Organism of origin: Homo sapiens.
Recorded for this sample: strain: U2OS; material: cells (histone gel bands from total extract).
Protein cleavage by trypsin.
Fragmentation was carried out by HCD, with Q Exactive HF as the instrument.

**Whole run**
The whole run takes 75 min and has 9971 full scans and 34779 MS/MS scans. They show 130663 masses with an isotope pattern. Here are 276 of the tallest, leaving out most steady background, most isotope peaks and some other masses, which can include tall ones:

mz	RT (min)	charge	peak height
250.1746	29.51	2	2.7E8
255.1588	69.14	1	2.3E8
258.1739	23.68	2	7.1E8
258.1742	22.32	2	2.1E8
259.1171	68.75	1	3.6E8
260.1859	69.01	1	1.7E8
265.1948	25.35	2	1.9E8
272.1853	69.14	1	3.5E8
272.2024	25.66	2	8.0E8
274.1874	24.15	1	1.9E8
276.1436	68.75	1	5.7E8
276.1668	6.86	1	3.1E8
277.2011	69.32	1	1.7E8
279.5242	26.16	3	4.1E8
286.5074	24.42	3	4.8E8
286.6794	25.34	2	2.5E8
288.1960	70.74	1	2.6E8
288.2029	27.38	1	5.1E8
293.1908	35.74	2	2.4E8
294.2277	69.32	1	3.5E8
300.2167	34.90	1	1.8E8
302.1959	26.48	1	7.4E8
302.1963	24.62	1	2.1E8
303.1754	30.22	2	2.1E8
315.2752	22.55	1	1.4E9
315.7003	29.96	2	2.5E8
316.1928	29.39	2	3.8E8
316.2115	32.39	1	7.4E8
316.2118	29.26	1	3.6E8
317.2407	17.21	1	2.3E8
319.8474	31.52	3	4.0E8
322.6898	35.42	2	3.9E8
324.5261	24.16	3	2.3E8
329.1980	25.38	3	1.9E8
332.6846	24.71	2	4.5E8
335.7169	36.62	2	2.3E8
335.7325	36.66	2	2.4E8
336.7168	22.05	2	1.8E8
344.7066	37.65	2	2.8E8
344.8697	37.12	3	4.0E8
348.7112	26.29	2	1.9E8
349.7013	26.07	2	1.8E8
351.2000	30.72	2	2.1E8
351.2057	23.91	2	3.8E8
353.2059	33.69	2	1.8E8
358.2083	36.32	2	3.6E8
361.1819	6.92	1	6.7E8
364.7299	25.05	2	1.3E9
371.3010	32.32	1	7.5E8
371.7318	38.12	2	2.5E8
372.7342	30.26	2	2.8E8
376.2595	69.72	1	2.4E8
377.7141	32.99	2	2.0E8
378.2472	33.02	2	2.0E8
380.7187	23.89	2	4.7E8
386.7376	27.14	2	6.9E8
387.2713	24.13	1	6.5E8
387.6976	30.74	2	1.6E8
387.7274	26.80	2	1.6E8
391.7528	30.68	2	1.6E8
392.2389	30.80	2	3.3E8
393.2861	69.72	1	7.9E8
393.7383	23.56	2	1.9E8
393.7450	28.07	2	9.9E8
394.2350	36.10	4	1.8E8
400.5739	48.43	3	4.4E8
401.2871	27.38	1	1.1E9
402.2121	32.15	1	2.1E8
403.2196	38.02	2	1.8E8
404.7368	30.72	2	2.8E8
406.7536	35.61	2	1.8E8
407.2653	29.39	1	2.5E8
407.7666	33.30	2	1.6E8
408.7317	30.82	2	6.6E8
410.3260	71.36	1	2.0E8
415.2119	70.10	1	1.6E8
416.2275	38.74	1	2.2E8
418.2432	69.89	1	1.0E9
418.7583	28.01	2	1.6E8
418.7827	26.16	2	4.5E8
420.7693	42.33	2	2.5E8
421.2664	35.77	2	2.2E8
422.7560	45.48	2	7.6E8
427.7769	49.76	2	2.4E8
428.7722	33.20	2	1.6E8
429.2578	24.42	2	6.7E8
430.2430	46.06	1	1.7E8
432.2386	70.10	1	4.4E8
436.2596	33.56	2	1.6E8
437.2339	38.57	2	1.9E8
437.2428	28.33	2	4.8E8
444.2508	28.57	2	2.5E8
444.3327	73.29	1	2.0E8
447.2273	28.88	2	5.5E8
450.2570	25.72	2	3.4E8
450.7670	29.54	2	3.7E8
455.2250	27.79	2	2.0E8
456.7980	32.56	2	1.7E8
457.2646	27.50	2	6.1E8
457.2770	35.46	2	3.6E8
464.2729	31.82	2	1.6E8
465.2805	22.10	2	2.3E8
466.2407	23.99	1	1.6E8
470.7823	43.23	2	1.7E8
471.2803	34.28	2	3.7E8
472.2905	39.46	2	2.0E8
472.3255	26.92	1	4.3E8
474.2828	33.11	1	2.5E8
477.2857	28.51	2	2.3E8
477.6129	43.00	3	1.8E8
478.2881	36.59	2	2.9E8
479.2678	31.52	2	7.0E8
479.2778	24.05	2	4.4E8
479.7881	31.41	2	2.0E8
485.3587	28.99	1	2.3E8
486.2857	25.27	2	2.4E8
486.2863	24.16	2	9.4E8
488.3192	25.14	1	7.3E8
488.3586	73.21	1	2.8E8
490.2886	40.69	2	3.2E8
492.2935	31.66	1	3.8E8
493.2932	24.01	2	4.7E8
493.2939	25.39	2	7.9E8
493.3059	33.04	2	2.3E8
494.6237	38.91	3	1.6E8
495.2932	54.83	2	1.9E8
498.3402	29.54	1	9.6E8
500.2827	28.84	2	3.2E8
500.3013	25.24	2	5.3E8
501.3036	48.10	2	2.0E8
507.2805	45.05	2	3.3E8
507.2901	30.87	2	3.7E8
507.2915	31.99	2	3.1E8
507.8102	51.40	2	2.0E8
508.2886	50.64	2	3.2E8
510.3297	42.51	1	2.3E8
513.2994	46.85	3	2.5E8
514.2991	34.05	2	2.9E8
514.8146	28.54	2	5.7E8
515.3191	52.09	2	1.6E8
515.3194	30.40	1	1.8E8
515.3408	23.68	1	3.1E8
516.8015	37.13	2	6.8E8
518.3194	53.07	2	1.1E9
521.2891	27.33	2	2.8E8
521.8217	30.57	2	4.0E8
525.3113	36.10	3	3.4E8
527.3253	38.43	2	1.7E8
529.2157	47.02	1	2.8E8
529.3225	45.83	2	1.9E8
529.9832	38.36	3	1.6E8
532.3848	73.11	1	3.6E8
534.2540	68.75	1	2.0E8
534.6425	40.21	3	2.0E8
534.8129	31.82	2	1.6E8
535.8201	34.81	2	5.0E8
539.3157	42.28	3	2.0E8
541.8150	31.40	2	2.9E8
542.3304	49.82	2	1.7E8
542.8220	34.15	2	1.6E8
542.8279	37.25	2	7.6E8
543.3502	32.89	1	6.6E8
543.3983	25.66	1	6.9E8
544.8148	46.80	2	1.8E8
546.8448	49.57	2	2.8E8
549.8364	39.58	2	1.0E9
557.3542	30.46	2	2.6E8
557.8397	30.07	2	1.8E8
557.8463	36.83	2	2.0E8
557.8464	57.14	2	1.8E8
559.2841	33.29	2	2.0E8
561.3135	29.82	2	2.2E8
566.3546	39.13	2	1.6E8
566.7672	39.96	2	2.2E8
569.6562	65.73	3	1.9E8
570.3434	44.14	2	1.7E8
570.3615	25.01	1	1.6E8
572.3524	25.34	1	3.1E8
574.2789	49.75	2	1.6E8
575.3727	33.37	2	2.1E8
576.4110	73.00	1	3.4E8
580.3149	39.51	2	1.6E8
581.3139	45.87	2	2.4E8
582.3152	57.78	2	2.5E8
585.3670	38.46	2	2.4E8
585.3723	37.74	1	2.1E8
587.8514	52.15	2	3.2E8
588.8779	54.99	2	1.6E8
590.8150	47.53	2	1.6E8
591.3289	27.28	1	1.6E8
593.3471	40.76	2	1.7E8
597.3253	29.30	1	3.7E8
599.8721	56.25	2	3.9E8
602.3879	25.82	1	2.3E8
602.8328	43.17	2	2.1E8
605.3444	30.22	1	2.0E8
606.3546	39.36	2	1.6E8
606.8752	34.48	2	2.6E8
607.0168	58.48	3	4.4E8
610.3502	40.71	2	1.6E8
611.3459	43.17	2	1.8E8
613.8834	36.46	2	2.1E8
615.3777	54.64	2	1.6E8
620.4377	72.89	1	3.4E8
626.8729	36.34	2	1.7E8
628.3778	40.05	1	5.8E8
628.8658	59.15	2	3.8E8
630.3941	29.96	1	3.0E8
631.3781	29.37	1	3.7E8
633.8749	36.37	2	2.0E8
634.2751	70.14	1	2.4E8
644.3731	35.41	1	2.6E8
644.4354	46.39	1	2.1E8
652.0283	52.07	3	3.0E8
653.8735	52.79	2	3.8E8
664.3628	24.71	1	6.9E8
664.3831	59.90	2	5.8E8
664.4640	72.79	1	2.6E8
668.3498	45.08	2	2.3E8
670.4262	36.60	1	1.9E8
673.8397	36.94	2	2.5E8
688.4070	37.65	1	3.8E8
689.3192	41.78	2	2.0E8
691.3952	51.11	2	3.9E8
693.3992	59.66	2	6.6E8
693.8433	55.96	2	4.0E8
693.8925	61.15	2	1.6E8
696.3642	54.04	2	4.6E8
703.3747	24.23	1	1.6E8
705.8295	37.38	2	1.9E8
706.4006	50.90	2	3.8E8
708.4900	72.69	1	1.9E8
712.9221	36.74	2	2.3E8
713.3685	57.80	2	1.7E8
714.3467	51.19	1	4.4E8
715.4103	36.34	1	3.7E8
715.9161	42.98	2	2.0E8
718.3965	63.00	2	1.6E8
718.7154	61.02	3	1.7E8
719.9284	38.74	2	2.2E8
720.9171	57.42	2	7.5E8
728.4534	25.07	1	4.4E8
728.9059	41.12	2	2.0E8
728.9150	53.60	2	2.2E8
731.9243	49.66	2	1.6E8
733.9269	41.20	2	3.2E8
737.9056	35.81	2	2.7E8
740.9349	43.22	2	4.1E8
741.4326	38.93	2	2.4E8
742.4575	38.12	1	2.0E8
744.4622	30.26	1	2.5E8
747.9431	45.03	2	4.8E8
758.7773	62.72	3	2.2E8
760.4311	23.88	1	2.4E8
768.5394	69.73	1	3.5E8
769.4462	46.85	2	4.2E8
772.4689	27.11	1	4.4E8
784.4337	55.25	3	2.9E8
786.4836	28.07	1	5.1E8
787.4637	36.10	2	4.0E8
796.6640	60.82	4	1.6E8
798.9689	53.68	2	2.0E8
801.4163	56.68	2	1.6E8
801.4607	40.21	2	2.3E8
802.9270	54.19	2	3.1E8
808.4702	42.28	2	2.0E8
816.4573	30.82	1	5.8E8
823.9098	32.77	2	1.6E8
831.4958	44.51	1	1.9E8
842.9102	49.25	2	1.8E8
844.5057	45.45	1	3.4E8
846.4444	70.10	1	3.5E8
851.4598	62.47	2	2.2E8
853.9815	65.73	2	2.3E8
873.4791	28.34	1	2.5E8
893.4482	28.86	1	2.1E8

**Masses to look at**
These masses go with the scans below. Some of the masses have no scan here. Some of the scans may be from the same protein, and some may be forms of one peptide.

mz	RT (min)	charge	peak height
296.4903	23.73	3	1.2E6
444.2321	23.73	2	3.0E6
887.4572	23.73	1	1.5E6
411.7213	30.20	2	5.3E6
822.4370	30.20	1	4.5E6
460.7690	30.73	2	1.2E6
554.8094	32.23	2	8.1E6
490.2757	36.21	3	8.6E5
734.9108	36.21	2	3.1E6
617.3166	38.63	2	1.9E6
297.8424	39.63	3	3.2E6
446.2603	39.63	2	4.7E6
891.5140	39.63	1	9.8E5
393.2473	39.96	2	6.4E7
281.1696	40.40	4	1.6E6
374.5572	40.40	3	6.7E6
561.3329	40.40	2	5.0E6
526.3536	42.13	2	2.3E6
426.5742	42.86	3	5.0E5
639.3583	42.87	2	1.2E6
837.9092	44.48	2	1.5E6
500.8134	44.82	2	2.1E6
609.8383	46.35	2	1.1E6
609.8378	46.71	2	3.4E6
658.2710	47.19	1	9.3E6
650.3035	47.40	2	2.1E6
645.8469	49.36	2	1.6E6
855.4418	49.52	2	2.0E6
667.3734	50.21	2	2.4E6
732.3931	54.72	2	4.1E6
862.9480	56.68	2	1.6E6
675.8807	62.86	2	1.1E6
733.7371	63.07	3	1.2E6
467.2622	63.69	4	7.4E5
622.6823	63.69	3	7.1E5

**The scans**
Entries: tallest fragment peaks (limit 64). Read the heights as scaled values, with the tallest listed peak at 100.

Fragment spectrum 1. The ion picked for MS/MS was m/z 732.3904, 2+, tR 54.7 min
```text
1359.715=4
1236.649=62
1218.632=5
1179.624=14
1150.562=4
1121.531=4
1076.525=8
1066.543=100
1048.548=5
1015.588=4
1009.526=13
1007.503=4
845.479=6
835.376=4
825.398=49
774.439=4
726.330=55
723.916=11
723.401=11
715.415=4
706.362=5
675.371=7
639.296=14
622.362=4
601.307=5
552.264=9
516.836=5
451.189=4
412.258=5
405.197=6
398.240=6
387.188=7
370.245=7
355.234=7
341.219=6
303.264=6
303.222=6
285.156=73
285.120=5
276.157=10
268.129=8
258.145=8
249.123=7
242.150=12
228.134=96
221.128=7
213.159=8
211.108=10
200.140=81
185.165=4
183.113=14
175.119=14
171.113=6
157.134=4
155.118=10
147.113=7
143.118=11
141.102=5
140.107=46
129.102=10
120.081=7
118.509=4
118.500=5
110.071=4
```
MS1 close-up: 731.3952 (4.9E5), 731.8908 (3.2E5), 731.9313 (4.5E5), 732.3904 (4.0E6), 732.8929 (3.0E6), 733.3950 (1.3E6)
What it could be:
1. NLGIGK(+56.03)VSSFEEK, highly likely
Fragment matches:
mz,ion
1066.543,y9
228.134,b2
200.140,a2
285.156,b3
1236.649,y11
726.330,y6
825.398,y7
1179.624,y10
639.296,y5
1009.526,y8
242.150,int(GK(+56.03))
143.118,int(LG-CO)
276.157,y2
129.102,y1-H2O
211.108,b2-NH3
552.264,y4
258.145,y2-H2O
268.129,b3-NH3
675.371,y12(2+)
387.188,y3-H2O
120.081,F immonium
370.245,a4
355.234,int(IGK(+56.03))
147.113,y1
171.113,int(LG)
398.240,b4
341.219,int(GK(+56.03)V)
405.197,y3
412.258,int(GIGK(+56.03))
1218.632,y11-H2O
622.362,b6-NH3

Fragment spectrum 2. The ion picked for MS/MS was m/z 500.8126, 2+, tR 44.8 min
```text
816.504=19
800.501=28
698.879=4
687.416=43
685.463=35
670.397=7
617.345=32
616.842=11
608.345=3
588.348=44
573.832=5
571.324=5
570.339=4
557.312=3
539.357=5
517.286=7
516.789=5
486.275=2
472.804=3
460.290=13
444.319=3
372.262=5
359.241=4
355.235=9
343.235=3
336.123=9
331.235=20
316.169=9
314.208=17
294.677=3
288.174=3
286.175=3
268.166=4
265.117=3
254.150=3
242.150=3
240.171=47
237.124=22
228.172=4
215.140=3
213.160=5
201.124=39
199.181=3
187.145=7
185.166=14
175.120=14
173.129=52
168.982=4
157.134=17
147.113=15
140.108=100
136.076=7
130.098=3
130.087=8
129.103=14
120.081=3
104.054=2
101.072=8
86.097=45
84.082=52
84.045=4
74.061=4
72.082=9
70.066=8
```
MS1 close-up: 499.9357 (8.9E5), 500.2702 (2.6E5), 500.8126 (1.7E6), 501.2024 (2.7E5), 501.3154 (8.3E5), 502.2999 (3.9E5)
What it could be:
1. SLLVQTK(+56.03)R, highly likely
Fragment matches:
mz,ion
173.129,a2
86.097,L/I immonium
588.348,y4
687.416,y5
201.124,b2
800.501,y6
314.208,b3
175.120,y1
460.290,y3
72.082,V immonium
101.072,Q immonium
670.397,y5-NH3
571.324,y4-NH3
84.045,Q-NH3 immonium
570.339,y4-H2O
74.061,T immonium
359.241,y2
294.677,y4(2+)

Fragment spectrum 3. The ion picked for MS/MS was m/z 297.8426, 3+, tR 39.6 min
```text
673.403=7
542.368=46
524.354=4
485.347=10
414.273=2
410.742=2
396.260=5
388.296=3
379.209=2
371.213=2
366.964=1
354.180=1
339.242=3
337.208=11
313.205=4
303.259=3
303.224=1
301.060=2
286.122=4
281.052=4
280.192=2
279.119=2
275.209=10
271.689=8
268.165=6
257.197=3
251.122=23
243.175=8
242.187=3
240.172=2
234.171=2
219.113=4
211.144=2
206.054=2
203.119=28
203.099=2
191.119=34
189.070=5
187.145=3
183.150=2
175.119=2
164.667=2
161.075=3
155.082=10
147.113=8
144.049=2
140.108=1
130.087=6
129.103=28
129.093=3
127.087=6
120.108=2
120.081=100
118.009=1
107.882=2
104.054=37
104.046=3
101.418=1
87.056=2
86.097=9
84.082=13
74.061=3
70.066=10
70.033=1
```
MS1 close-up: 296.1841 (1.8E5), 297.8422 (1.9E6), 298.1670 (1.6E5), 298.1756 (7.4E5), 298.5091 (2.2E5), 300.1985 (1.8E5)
What it could be:
1. AFMGPLKK, almost certain
Fragment matches:
mz,ion
120.081,F immonium
542.368,y5
104.054,M immonium
191.119,a2
129.103,y1-H2O
251.122,int(FM-CO)
84.082,K-NH3 immonium
337.208,y6(2+)
275.209,y2
485.347,y4
155.082,int(GP)
70.066,P immonium
86.097,L/I immonium
243.175,y4(2+)
147.113,y1
271.689,y5(2+)
673.403,y6
127.087,int(GP-CO)
130.087,y1-NH3
268.165,int(GPL)
396.260,int(GPLK)
189.070,int(MG)
219.113,b2
286.122,int(MGP)
242.187,int(LK)
161.075,int(MG-CO)
257.197,y2-H2O
388.296,y3
74.061,y1(2+)
339.242,int(PLK)
410.742,y7(2+)
183.150,int(PL-CO)
279.119,int(FM)
211.144,int(PL)

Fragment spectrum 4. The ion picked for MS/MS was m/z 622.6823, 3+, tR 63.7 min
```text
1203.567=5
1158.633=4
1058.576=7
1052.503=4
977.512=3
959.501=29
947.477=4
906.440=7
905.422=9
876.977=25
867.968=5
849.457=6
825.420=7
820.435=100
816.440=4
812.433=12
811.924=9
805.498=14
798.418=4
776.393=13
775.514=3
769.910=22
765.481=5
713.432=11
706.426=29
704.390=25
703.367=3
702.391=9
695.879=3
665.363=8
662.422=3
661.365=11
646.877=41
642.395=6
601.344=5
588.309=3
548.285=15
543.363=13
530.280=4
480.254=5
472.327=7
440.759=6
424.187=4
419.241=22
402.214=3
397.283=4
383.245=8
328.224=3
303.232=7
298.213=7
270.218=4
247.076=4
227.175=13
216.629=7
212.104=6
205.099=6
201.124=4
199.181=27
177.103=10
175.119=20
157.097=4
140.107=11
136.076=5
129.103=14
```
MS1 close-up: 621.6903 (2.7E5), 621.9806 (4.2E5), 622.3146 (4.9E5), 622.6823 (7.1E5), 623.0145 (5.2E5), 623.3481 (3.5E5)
What it could be:
1. ILTMDGLIEDIK(+56.03)HRR, highly likely
Fragment matches:
mz,ion
820.435,y13(2+)
646.877,y10(2+)
199.181,a2
704.390,y11(2+)
876.977,y14(2+)
769.910,y12(2+)
175.119,y1
227.175,b2
812.433,y13-NH3(2+)+i
811.924,y13-NH3(2+)
383.245,y5(2+)
298.213,int(IK(+56.03))
440.759,y6(2+)
867.968,y14-H2O(2+)
765.481,y5
247.076,int(MD)
270.218,int(IK(+56.03)-CO)
695.879,y11-NH3(2+)
328.224,b3

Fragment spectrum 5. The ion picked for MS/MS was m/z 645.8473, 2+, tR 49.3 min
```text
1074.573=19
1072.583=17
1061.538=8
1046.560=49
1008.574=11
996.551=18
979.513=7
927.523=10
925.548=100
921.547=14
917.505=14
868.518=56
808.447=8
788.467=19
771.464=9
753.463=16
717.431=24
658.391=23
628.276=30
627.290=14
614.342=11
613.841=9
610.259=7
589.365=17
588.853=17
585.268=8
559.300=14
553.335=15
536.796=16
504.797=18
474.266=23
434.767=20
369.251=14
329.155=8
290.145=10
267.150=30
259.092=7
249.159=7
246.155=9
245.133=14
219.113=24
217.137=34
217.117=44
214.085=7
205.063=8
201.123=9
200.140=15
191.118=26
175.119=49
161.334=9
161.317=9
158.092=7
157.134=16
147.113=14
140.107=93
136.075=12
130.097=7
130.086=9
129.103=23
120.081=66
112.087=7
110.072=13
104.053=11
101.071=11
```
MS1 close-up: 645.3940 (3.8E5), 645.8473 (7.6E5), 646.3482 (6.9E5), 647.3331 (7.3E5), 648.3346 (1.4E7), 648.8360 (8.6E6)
Against scan 3, this peptide measures about 399.17 Da heavier. Shared peaks include scan 3's b2. Shifted by that mass, divided by the ion's charge: scan 3's y6 to 1072.583 (y8 here), y6(2+) to 536.796 (y8(2+) here).
What it could be:
1. AFM(+15.99)GPLK(+56.03)K(+56.03)DR, highly likely
Fragment matches:
mz,ion
925.548,y7
120.081,F immonium
868.518,y6
175.119,y1
191.118,a2
219.113,b2
474.266,y3
658.391,y4
434.767,y6(2+)
504.797,y8-CH4SO(2+)
1072.583,y8
753.463,y5-H2O
536.796,y8(2+)
104.053,M immonium
290.145,y2
771.464,y5
112.087,R-NH3 immonium
158.092,y1-NH3

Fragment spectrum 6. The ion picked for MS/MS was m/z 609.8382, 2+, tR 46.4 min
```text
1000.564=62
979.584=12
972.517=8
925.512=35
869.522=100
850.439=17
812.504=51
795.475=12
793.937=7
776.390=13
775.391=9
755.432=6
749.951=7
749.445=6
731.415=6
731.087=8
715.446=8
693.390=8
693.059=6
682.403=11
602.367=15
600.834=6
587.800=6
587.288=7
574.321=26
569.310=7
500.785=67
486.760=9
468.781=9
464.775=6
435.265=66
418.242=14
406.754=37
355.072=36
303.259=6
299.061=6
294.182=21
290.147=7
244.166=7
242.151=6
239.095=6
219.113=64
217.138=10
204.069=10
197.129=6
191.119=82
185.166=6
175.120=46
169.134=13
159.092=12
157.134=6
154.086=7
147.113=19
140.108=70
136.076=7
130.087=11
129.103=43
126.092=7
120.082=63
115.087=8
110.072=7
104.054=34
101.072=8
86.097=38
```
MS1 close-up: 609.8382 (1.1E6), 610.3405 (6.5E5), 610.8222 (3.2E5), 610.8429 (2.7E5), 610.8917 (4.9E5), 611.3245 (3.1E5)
Compared with scan 5, the neutral mass is about 72.02 Da lighter. Recurring here: that scan's b2, y1 and y2. Moved by the same mass, divided by the ion's charge: scan 5's y8 to 1000.564, y8(2+) to 500.785.
What it could be:
1. AFMGPLK(+56.03)KDR, highly likely
Fragment matches:
mz,ion
869.522,y7
191.119,a2
500.785,y8(2+)
435.265,y7(2+)
219.113,b2
120.082,F immonium
1000.564,y8
812.504,y6
175.120,y1
86.097,L/I immonium
406.754,y6(2+)
104.054,M immonium
574.321,y9(2+)
602.367,y4
418.242,y3
795.475,y6-NH3
715.446,y5
290.147,y2
600.834,precursor-H2O(2+)

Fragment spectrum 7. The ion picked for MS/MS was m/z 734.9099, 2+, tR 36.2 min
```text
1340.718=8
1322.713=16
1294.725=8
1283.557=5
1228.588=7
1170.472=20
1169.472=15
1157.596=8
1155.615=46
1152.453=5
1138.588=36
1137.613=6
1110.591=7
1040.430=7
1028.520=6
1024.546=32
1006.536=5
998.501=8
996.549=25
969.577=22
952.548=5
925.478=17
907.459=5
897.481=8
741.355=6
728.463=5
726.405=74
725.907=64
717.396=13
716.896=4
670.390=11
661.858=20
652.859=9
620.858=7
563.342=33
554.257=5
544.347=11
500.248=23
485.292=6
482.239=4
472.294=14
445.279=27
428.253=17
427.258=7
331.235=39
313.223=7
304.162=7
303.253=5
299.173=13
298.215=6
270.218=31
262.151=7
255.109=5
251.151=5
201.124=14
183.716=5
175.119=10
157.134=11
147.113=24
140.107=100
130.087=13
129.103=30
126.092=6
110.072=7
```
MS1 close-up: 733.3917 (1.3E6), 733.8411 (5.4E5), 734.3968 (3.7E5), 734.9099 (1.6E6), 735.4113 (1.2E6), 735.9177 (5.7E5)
What it could be:
1. EVDRPGSK(+56.03)VNK(+56.03)K, highly likely
Fragment matches:
mz,ion
726.405,precursor-NH3(2+)
725.907,precursor-H2O(2+)
331.235,y2
1138.588,b10
563.342,y9(2+)
1024.546,b9
129.103,y1-H2O
445.279,y3
996.549,a9
147.113,y1
500.248,b4
969.577,y8
661.858,b11(2+)
428.253,y3-NH3
925.478,b8
1322.713,b11
201.124,a2
130.087,y1-NH3
299.173,int(NK(+56.03))
670.390,y11(2+)
544.347,y4
652.859,b11-H2O(2+)
897.481,a8
620.858,y10(2+)
1110.591,a10
313.223,y2-H2O
485.292,y8(2+)
741.355,b7
1006.536,b9-H2O
952.548,y8-NH3
907.459,b8-H2O
728.463,y5
482.239,b4-H2O

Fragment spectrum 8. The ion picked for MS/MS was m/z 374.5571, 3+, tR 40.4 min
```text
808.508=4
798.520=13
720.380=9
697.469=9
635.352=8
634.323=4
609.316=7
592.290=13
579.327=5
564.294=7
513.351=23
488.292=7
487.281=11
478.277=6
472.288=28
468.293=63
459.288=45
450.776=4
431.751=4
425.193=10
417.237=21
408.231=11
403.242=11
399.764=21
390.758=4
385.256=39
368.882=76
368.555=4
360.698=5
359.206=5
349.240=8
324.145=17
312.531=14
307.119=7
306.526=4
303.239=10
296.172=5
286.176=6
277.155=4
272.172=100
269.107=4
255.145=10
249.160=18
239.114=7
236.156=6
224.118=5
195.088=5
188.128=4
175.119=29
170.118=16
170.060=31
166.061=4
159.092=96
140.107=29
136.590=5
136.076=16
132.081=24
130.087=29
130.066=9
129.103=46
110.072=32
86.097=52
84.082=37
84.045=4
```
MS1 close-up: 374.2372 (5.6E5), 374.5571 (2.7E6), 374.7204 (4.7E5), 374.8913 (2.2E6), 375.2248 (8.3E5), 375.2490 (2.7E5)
What it could be:
1. WHTK(+56.03)KLPR, highly likely
Fragment matches:
mz,ion
272.172,y2
159.092,W immonium
368.882,precursor-NH3(3+)
468.293,y7(2+)
86.097,L/I immonium
459.288,y7-H2O(2+)
385.256,y3
84.082,K-NH3 immonium
110.072,H immonium
175.119,y1
513.351,y4
399.764,y6(2+)
417.237,b6-NH3(2+)
324.145,b2
312.531,y7(3+)
798.520,y6
592.290,b4-NH3
255.145,y2-NH3
425.193,b3
697.469,y5
720.380,b5-NH3
349.240,y5(2+)
239.114,int(HT)
609.316,b4
286.176,int(TK(+56.03))
136.590,y2(2+)
360.698,b5-NH3(2+)
368.555,precursor-H2O(3+)
390.758,y6-H2O(2+)

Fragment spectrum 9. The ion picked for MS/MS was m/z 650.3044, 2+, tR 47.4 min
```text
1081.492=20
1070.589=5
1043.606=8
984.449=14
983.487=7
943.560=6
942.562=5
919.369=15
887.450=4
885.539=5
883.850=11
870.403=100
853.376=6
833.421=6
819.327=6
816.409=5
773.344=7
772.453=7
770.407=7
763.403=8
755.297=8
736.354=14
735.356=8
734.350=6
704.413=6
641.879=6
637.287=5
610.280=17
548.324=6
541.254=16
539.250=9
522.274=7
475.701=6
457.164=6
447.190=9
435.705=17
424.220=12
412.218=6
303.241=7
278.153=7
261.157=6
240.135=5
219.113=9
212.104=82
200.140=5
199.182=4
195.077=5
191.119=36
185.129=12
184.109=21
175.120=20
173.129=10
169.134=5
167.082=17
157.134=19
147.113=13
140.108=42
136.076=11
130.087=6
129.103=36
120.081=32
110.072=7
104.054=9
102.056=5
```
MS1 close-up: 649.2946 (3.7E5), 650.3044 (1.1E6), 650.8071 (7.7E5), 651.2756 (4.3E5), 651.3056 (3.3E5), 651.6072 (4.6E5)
What it could be:
1. AFPNPYADYNK, almost certain
Fragment matches:
mz,ion
870.403,y7
129.103,y1-H2O
191.119,a2
120.081,F immonium
1081.492,y9
610.280,y5
435.705,y7(2+)
541.254,y9(2+)
984.449,y8
147.113,y1
424.220,y3
136.076,Y immonium
447.190,int(PYAD)
539.250,y4
219.113,b2
773.344,y6
261.157,y2
130.087,y1-NH3
853.376,y7-NH3

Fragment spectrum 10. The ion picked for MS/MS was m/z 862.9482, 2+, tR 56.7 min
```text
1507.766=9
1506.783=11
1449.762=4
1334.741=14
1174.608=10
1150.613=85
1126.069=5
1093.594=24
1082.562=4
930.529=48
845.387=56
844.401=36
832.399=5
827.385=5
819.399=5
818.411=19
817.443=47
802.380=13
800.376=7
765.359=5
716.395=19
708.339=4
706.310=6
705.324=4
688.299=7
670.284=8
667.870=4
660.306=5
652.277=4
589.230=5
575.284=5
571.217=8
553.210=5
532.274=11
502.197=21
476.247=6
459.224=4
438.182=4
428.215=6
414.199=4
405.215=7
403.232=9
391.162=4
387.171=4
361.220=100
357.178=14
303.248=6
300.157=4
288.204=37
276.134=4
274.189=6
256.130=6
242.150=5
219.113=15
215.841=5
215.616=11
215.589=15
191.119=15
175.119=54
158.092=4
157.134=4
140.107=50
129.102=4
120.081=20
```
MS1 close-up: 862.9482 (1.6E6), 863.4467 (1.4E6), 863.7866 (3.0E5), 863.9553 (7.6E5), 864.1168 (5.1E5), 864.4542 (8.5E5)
What it could be:
1. FAGDK(+56.03)GYLTK(+56.03)EDLR, highly likely
Fragment matches:
mz,ion
1150.613,y9
175.119,y1
930.529,y7
817.443,y6
288.204,y2
1093.594,y8
120.081,F immonium
716.395,y5
191.119,a2
219.113,b2
357.178,int(GDK(+56.03))
1334.741,y10
532.274,y4
1506.783,y12
403.232,y3
405.215,int(K(+56.03)GY)
428.215,int(AGDK(+56.03))
575.284,b5
242.150,int(K(+56.03)G)
391.162,b4
414.199,int(GDK(+56.03)G)
300.157,int(DK(+56.03))
158.092,y1-NH3
1449.762,y11
276.134,b3
667.870,y10(2+)

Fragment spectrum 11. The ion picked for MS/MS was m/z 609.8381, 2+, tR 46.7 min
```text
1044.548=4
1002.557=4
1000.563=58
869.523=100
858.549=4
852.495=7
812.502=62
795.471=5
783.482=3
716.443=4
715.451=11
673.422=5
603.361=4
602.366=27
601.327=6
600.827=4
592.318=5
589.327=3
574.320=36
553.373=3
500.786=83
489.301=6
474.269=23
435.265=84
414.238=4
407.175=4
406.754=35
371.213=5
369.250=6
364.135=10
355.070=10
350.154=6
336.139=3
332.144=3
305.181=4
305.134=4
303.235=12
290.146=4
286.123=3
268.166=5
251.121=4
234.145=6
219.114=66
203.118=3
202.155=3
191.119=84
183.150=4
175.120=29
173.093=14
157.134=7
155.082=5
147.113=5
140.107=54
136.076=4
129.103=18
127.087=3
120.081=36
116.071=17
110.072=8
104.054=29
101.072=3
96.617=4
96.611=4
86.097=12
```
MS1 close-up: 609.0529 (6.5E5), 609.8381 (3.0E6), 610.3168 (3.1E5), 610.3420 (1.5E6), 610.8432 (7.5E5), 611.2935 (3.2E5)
The same precursor as scan 6 and at about the same time. A modification may sit on another residue here, which would move the fragments between the two sites. The peaks in common include that scan's y5, y6, y6(2+), y7, y7(2+), y8, y8(2+) and y9(2+).
What it could be:
1. AFMGPLKK(+56.03)DR, highly likely
Fragment matches:
mz,ion
869.523,y7
435.265,y7(2+)
191.119,a2
500.786,y8(2+)
219.114,b2
812.502,y6
1000.563,y8
574.320,y9(2+)
120.081,F immonium
406.754,y6(2+)
175.120,y1
104.054,M immonium
602.366,y4
474.269,y3
86.097,L/I immonium
715.451,y5
852.495,y7-NH3
350.154,b3
601.327,precursor-NH3(2+)
155.082,int(GP)
795.471,y6-NH3
268.166,int(GPL)
407.175,b4
290.146,y2
600.827,precursor-H2O(2+)
332.144,b3-H2O
127.087,int(GP-CO)
286.123,int(MGP)
336.139,int(FMG)

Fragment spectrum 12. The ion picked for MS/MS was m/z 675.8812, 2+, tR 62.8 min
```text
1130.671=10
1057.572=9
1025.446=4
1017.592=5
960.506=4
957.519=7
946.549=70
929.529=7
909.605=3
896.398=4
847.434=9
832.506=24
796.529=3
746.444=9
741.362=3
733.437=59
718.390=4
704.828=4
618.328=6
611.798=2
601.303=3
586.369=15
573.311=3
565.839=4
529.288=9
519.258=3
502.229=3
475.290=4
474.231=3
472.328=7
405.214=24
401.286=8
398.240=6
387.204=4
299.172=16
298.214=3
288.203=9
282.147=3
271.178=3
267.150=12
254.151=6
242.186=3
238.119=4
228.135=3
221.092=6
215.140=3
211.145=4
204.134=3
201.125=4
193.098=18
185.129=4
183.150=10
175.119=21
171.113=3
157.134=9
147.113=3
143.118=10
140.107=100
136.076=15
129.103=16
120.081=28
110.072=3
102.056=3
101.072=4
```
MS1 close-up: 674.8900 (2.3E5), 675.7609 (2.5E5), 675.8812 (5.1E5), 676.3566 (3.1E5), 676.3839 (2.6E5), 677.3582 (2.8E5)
What it could be:
1. GYK(+56.03)NVFNALIR, highly likely
Fragment matches:
mz,ion
946.549,y8
733.437,y6
120.081,F immonium
832.506,y7
405.214,b3
175.119,y1
193.098,a2
299.172,int(K(+56.03)N)
586.369,y5
136.076,Y immonium
1130.671,y9
157.134,int(AL-CO)
288.203,y2
401.286,y3
929.529,y8-NH3
472.328,y4
221.092,b2
398.240,int(K(+56.03)NV)
618.328,b5
565.839,y9(2+)
185.129,int(AL)
387.204,b3-H2O
298.214,int(ALI)
601.303,b5-NH3
271.178,y2-NH3
502.229,b4-NH3
519.258,b4

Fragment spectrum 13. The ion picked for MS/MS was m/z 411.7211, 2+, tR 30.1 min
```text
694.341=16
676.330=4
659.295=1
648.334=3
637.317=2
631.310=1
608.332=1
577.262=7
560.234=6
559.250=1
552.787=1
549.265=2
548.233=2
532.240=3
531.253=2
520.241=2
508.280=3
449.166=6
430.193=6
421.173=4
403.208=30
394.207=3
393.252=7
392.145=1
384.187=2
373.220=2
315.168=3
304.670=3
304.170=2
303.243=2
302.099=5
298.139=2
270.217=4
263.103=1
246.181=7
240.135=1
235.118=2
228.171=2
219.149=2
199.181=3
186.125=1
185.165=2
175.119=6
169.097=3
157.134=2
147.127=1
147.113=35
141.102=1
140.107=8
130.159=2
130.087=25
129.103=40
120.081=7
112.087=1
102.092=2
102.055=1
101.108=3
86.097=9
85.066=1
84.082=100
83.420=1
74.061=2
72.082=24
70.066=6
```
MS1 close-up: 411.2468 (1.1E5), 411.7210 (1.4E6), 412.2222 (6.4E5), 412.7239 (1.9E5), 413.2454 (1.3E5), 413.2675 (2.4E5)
What it could be:
1. KGEDFVK, almost certain
Fragment matches:
mz,ion
84.082,K-NH3 immonium
129.103,y1-H2O
147.113,y1
403.208,precursor-NH3(2+)
130.087,y1-NH3
72.082,V immonium
694.341,y6
577.262,b5
246.181,y2
393.252,y3
120.081,F immonium
430.193,b4
560.234,b5-NH3
449.166,int(GEDF)
302.099,int(GED)
676.330,b6
648.334,a6
101.108,a1
315.168,b3
169.097,b2-NH3
508.280,y4
637.317,y5
549.265,a5
228.171,y2-H2O
298.139,b3-NH3
263.103,int(DF)
186.125,b2
559.250,b5-H2O
102.055,E immonium
392.145,int(EDF)

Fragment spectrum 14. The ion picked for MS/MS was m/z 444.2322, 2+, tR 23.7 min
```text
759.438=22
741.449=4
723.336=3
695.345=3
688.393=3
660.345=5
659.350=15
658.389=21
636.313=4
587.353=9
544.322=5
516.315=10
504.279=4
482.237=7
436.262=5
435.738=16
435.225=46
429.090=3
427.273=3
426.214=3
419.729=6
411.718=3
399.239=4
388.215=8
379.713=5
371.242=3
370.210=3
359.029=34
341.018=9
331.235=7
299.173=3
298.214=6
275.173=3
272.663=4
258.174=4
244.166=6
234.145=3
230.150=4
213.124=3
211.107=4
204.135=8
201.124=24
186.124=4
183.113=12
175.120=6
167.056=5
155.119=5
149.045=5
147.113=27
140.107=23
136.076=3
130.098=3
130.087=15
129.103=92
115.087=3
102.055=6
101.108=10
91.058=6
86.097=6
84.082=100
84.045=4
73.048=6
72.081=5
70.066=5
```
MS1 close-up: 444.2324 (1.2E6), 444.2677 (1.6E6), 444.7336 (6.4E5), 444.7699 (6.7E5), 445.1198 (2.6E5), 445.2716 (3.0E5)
Against scan 7, this peptide measures about 581.36 Da lighter. Recurring here: that scan's y1. Moved by the same mass, divided by the ion's charge: scan 7's y8 to 388.215 (y4 here), y9(2+) to 272.663 (y5(2+) here), y11(2+) to 379.713 (y7(2+) here).
What it could be:
1. EVDRPGSK, almost certain
Fragment matches:
mz,ion
84.082,K-NH3 immonium
129.103,y1-H2O
435.225,precursor-H2O(2+)
147.113,y1
201.124,a2
659.350,y6
130.087,y1-NH3
101.108,K immonium
388.215,y4
482.237,b4-H2O
102.055,a1
72.081,V immonium
544.322,y5
70.066,P immonium
379.713,y7(2+)
272.663,y5(2+)
636.313,b6-H2O
84.045,E-H2O immonium
211.107,b2-H2O
234.145,y2
370.210,y4-H2O
723.336,b7-H2O

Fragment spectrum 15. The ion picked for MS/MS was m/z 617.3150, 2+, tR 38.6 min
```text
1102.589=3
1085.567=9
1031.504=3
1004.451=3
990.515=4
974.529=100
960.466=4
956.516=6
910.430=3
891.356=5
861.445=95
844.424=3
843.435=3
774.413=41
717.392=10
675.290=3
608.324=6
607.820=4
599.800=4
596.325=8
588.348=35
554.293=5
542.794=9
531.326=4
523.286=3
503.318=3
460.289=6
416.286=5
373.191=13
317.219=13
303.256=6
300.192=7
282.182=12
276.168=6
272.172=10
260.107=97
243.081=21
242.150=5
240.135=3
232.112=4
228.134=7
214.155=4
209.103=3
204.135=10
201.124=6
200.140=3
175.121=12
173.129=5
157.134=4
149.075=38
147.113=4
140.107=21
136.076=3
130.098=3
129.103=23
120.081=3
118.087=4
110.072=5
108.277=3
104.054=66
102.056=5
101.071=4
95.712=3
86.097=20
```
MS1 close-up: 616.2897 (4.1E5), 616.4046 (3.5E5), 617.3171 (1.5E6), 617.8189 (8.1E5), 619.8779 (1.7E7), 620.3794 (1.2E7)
What it could be:
1. MQLSGEGAK(+56.03)TR, highly likely
Fragment matches:
mz,ion
974.529,y9
260.107,b2
861.445,y8
104.054,M immonium
774.413,y7
588.348,y5
243.081,b2-NH3
86.097,L/I immonium
373.191,b3
175.121,y1
717.392,y6
1085.567,y10-NH3
542.794,y10-H2O(2+)
201.124,int(LS)
460.289,y3
956.516,y9-H2O
276.168,y2
173.129,int(LS-CO)
102.056,E immonium
242.150,int(QL)
232.112,a2
101.071,Q immonium
214.155,int(QL-CO)
531.326,y4
843.435,y8-H2O
1102.589,y10
844.424,y8-NH3

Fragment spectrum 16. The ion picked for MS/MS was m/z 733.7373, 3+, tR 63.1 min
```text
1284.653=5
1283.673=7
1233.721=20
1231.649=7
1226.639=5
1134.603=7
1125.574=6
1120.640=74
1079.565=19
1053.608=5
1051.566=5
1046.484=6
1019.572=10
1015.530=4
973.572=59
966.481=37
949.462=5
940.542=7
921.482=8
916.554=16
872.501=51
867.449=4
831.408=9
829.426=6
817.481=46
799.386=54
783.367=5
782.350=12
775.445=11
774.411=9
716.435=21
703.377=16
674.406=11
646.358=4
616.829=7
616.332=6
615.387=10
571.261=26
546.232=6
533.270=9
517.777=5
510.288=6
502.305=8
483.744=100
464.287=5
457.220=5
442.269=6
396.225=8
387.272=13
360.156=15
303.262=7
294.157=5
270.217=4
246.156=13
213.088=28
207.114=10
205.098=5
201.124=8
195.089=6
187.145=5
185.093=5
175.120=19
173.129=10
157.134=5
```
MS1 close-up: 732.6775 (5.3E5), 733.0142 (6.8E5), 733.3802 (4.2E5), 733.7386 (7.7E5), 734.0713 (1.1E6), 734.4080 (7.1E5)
What it could be:
1. HGVYNPNK(+56.03)IFGVTTLDIVR, highly likely
Fragment matches:
mz,ion
483.744,b8(2+)
1120.640,y10
973.572,y9
817.481,y7
966.481,b8
571.261,b5
716.435,y6
1233.721,y11
175.120,y1
1079.565,b9
916.554,y8
387.272,y3
782.350,b7
173.129,int(VT-CO)
615.387,y5
502.305,y4
396.225,int(PNK(+56.03))
201.124,int(VT)
1283.673,b11
195.089,b2
1051.566,a9
457.220,b4
949.462,b8-NH3
205.098,int(FG)
294.157,b3
1226.639,b10

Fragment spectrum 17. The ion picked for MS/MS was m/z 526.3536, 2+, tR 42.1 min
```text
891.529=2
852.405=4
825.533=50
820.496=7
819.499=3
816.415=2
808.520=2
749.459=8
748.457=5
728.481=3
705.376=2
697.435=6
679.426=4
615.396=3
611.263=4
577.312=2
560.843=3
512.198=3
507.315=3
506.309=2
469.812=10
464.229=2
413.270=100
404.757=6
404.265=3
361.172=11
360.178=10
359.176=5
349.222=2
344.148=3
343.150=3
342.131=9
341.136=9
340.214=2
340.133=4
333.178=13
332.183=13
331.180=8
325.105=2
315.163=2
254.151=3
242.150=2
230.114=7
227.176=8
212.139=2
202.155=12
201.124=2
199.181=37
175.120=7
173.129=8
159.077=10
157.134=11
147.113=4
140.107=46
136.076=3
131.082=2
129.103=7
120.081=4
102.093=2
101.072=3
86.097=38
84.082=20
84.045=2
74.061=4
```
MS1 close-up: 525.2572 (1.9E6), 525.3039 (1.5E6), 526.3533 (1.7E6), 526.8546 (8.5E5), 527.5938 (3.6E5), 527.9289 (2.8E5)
What it could be:
1. LLPLRQK(+56.03)K, highly likely
Fragment matches:
mz,ion
413.270,y6(2+)
825.533,y6
86.097,L/I immonium
199.181,a2
84.082,K-NH3 immonium
469.812,y7(2+)
227.176,b2
129.103,y1-H2O
404.757,y6-NH3(2+)
147.113,y1
679.426,int(PLRQK(+56.03))
728.481,y5
101.072,Q immonium
615.396,y4
84.045,Q-NH3 immonium

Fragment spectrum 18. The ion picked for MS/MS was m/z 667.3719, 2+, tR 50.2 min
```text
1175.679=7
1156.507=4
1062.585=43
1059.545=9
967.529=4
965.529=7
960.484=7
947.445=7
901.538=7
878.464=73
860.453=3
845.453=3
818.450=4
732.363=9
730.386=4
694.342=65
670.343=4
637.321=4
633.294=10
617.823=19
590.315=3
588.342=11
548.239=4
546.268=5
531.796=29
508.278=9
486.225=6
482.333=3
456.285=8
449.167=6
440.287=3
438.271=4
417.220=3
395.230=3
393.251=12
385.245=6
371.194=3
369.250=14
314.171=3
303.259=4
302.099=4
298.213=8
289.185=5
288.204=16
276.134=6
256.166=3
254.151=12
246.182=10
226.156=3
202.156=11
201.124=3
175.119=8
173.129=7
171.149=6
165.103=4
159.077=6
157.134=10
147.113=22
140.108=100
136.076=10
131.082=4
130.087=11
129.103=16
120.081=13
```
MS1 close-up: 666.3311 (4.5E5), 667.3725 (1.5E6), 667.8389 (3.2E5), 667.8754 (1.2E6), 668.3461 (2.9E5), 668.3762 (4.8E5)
Against scan 13, this peptide measures about 511.30 Da heavier. Recurring here: that scan's y1, y2, y3, y4, y5 and y6.
What it could be:
1. ASIK(+56.03)K(+56.03)GEDFVK, highly likely
Fragment matches:
mz,ion
878.464,y7
694.342,y6
1062.585,y8
531.796,y8(2+)
147.113,y1
129.103,y1-H2O
369.250,int(K(+56.03)K(+56.03))
120.081,F immonium
254.151,b3-H2O
393.251,y3
130.087,y1-NH3
588.342,y9(2+)
246.182,y2
508.278,y4
298.213,int(IK(+56.03))
456.285,b4
173.129,int(SI-CO)
1175.679,y9
159.077,b2
449.167,int(GEDF)
486.225,int(K(+56.03)GED)
385.245,int(SIK(+56.03))
131.082,a2
438.271,b4-H2O
302.099,int(GED)
637.321,y5
860.453,y7-H2O
201.124,int(SI)
371.194,int(K(+56.03)GE)
482.333,int(IK(+56.03)K(+56.03))

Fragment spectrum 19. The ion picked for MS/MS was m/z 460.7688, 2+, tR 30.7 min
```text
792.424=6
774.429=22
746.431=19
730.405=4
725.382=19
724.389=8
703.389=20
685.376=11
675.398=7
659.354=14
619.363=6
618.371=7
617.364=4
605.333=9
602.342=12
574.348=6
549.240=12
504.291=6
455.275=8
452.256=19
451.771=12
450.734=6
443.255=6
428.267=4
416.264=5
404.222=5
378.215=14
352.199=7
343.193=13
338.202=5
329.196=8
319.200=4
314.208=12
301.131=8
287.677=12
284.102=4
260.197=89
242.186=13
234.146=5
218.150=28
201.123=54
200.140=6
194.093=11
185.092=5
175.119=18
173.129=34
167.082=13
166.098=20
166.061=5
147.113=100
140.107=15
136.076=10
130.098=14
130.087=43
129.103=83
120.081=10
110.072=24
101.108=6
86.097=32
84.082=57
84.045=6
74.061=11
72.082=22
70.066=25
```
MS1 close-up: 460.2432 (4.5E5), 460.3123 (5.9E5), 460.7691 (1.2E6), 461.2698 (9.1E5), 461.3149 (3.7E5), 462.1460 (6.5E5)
What it could be:
1. K(+56.03)RNFTAK, highly likely
Fragment matches:
mz,ion
147.113,y1
129.103,y1-H2O
84.082,K-NH3 immonium
201.123,y2-NH3
130.087,y1-NH3
218.150,y2
774.429,b6
703.389,b5
746.431,a6
452.256,precursor-NH3(2+)
343.193,b5-H2O(2+)
602.342,b4
451.771,precursor-H2O(2+)
74.061,T immonium
685.376,b5-H2O
120.081,F immonium
455.275,b3
675.398,a5
352.199,b5(2+)
574.348,a4
101.108,K immonium
200.140,y2-H2O
319.200,y3

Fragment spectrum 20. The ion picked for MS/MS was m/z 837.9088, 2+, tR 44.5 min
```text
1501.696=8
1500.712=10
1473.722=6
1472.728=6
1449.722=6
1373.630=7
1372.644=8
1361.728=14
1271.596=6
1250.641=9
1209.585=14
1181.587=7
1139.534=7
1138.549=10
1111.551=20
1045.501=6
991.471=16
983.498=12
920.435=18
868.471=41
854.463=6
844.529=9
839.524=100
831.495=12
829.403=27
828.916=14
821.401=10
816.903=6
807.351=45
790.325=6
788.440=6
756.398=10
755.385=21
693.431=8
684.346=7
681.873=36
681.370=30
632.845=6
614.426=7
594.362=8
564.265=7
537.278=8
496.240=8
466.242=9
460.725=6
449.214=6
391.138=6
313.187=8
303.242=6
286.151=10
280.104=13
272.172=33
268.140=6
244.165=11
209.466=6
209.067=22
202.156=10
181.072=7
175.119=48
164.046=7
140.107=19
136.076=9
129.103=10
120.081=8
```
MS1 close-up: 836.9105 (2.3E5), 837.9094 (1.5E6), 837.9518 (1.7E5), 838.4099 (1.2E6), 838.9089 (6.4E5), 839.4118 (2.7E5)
What it could be: unknown

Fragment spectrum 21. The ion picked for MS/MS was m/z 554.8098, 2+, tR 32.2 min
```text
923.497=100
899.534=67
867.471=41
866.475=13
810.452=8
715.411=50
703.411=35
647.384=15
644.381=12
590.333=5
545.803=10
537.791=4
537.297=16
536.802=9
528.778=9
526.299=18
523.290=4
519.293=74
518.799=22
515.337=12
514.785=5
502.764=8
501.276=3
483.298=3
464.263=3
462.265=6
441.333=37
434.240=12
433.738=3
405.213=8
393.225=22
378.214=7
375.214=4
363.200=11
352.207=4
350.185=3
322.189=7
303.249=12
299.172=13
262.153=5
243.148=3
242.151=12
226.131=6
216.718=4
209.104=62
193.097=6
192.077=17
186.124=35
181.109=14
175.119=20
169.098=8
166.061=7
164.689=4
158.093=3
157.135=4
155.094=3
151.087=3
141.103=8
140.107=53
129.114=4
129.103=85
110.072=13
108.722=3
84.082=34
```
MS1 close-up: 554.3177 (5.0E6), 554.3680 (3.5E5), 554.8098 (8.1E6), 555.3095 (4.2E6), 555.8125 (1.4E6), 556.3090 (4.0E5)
What it could be:
1. GKGYK(+56.03)GVTSR, more likely than not
2. GK(+56.03)GYKGVTSR, less likely
Fragment matches (best match):
mz,ion
923.497,y8
519.293,y5
186.124,b2
703.411,y6
84.082,K-NH3 immonium
175.119,y1
526.299,y9(2+)
866.475,y7
363.200,y3
545.803,precursor-H2O(2+)
169.098,b2-NH3
405.213,int(GYK(+56.03))
462.265,y4
262.153,y2
590.333,b5
352.207,y6(2+)
129.114,R immonium
433.738,y7(2+)
501.276,y5-H2O
158.093,y1-NH3
243.148,b3

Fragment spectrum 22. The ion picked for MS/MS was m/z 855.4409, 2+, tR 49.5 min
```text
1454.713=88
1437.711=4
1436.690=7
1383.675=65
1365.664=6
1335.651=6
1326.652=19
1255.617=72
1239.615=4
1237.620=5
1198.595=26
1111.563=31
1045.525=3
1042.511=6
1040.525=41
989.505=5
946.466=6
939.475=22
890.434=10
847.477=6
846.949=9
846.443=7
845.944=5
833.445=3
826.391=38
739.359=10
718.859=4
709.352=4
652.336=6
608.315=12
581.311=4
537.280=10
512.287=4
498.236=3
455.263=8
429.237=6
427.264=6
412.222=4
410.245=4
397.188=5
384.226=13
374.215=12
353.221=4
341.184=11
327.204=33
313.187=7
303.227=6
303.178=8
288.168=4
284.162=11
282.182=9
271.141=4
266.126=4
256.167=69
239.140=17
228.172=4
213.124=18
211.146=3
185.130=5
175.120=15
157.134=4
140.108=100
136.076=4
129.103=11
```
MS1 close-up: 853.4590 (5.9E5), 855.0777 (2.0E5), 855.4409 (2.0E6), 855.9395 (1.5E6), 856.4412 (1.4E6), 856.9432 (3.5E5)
What it could be:
1. AK(+56.03)AGAGSATLSMAYAGAR, highly likely
Fragment matches:
mz,ion
1454.713,y16
1255.617,y13
256.167,b2
1383.675,y15
1040.525,y10
826.391,y8
327.204,b3
1111.563,y11
1198.595,y12
939.475,y9
1326.652,y14
239.140,b2-NH3
175.120,y1
384.226,b4
608.315,y6
374.215,y4
537.280,y5
739.359,y7
455.263,b5
303.178,y3
313.187,int(K(+56.03)AG)
1436.690,y16-H2O
1365.664,y15-H2O
228.172,a2
512.287,b6
136.076,Y immonium
718.859,y16-H2O(2+)
581.311,b7-H2O

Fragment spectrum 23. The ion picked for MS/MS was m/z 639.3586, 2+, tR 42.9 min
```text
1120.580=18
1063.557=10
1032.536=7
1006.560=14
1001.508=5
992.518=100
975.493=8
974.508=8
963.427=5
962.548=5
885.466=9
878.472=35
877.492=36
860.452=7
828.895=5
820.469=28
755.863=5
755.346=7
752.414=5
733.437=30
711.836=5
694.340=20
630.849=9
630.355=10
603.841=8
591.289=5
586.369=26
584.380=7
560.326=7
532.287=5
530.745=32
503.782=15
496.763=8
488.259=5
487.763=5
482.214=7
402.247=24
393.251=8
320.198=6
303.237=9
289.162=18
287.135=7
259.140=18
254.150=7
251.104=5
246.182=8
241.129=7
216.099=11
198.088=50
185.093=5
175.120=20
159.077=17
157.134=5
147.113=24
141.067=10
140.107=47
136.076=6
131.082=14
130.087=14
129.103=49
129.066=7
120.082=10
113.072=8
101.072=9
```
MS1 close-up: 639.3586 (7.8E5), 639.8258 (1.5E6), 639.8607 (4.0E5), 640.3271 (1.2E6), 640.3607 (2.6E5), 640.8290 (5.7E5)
Compared with scan 18, this peptide measures about 56.03 Da lighter. Recurring here: that scan's b2, y1, y2, y3, y6 and y7. Moved by the same mass, divided by the ion's charge: that scan's y8 to 1006.560, y8(2+) to 503.782, y9(2+) to 560.326.
What it could be:
1. ASIKK(+56.03)GEDFVK, highly likely
Fragment matches:
mz,ion
129.103,y1-H2O
878.472,y7
147.113,y1
694.340,y6
159.077,b2
503.782,y8(2+)
1006.560,y8
130.087,y1-NH3
131.082,a2
120.082,F immonium
141.067,b2-H2O
630.355,precursor-H2O(2+)
885.466,b8
630.849,precursor-NH3(2+)
246.182,y2
393.251,y3
603.841,y10(2+)
860.452,y7-H2O
254.150,b3-H2O
584.380,b5
560.326,y9(2+)
1032.536,b9

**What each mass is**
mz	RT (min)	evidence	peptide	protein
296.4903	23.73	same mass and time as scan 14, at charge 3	EVDRPGSK	RPL3
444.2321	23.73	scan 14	EVDRPGSK	RPL3
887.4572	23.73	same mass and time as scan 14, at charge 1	EVDRPGSK	RPL3
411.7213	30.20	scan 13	KGEDFVK	MDH2
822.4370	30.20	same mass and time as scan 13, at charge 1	KGEDFVK	MDH2
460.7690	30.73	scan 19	K(+56.03)RNFTAK	LANCL1
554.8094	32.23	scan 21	GKGYK(+56.03)GVTSR (site uncertain)	RPL3
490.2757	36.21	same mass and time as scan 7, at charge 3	EVDRPGSK(+56.03)VNK(+56.03)K	RPL3
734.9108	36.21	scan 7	EVDRPGSK(+56.03)VNK(+56.03)K	RPL3
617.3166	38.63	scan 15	MQLSGEGAK(+56.03)TR	SLC25A11
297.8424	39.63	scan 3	AFMGPLKK	RPL3
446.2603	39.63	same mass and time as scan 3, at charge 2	AFMGPLKK	RPL3
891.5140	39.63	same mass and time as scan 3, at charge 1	AFMGPLKK	RPL3
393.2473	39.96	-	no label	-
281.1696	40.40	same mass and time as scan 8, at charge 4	WHTK(+56.03)KLPR	RPL3 (or a close relative)
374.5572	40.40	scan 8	WHTK(+56.03)KLPR	RPL3 (or a close relative)
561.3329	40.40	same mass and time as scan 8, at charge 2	WHTK(+56.03)KLPR	RPL3 (or a close relative)
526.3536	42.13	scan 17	LLPLRQK(+56.03)K	RPL3
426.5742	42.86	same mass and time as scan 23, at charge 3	ASIKK(+56.03)GEDFVK	MDH2
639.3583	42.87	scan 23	ASIKK(+56.03)GEDFVK	MDH2
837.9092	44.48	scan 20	no label	-
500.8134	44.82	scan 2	SLLVQTK(+56.03)R	RPL3
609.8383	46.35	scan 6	AFMGPLK(+56.03)KDR	RPL3
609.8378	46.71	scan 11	AFMGPLKK(+56.03)DR	RPL3
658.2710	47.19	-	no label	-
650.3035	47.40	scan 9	AFPNPYADYNK	LANCL1
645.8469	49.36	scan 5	AFM(+15.99)GPLK(+56.03)K(+56.03)DR	RPL3
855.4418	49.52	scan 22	AK(+56.03)AGAGSATLSMAYAGAR	MDH2
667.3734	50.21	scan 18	ASIK(+56.03)K(+56.03)GEDFVK	MDH2
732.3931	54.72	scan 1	NLGIGK(+56.03)VSSFEEK	MDH2
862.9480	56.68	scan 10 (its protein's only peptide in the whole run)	FAGDK(+56.03)GYLTK(+56.03)EDLR	S100A10 (rests on one peptide)
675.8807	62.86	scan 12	GYK(+56.03)NVFNALIR	SLC25A11
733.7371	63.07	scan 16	HGVYNPNK(+56.03)IFGVTTLDIVR	MDH2
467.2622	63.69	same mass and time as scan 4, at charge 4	ILTMDGLIEDIK(+56.03)HRR	MRPS21
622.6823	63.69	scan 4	ILTMDGLIEDIK(+56.03)HRR	MRPS21

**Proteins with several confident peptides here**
- Scans 1, 13, 16, 18, 22 and 23: 5 peptides of Malate dehydrogenase, mitochondrial (MDH2, P40926). These scans cover residues 158-176, 240-257, 302-314 and 325-335 of its 338 residues.
- Scans 2, 3, 5, 6, 7, 8, 11, 14, 17 and 21: 8 peptides of Large ribosomal subunit protein uL3 (RPL3, P39023). These scans cover residues 59-70, 170-177, 225-242, 350-357 and 387-396 of its 403 residues. 1 of the peptides could also come from a close relative.
- Scans 9 and 19: 2 peptides of Glutathione S-transferase LANCL1 (LANCL1, O43813). These scans cover residues 5-15 and 196-202 of its 399 residues.
- Scans 12 and 15: 2 peptides of Mitochondrial 2-oxoglutarate/malate carrier protein (SLC25A11, Q02978). These scans cover residues 49-59 and 160-170 of its 314 residues.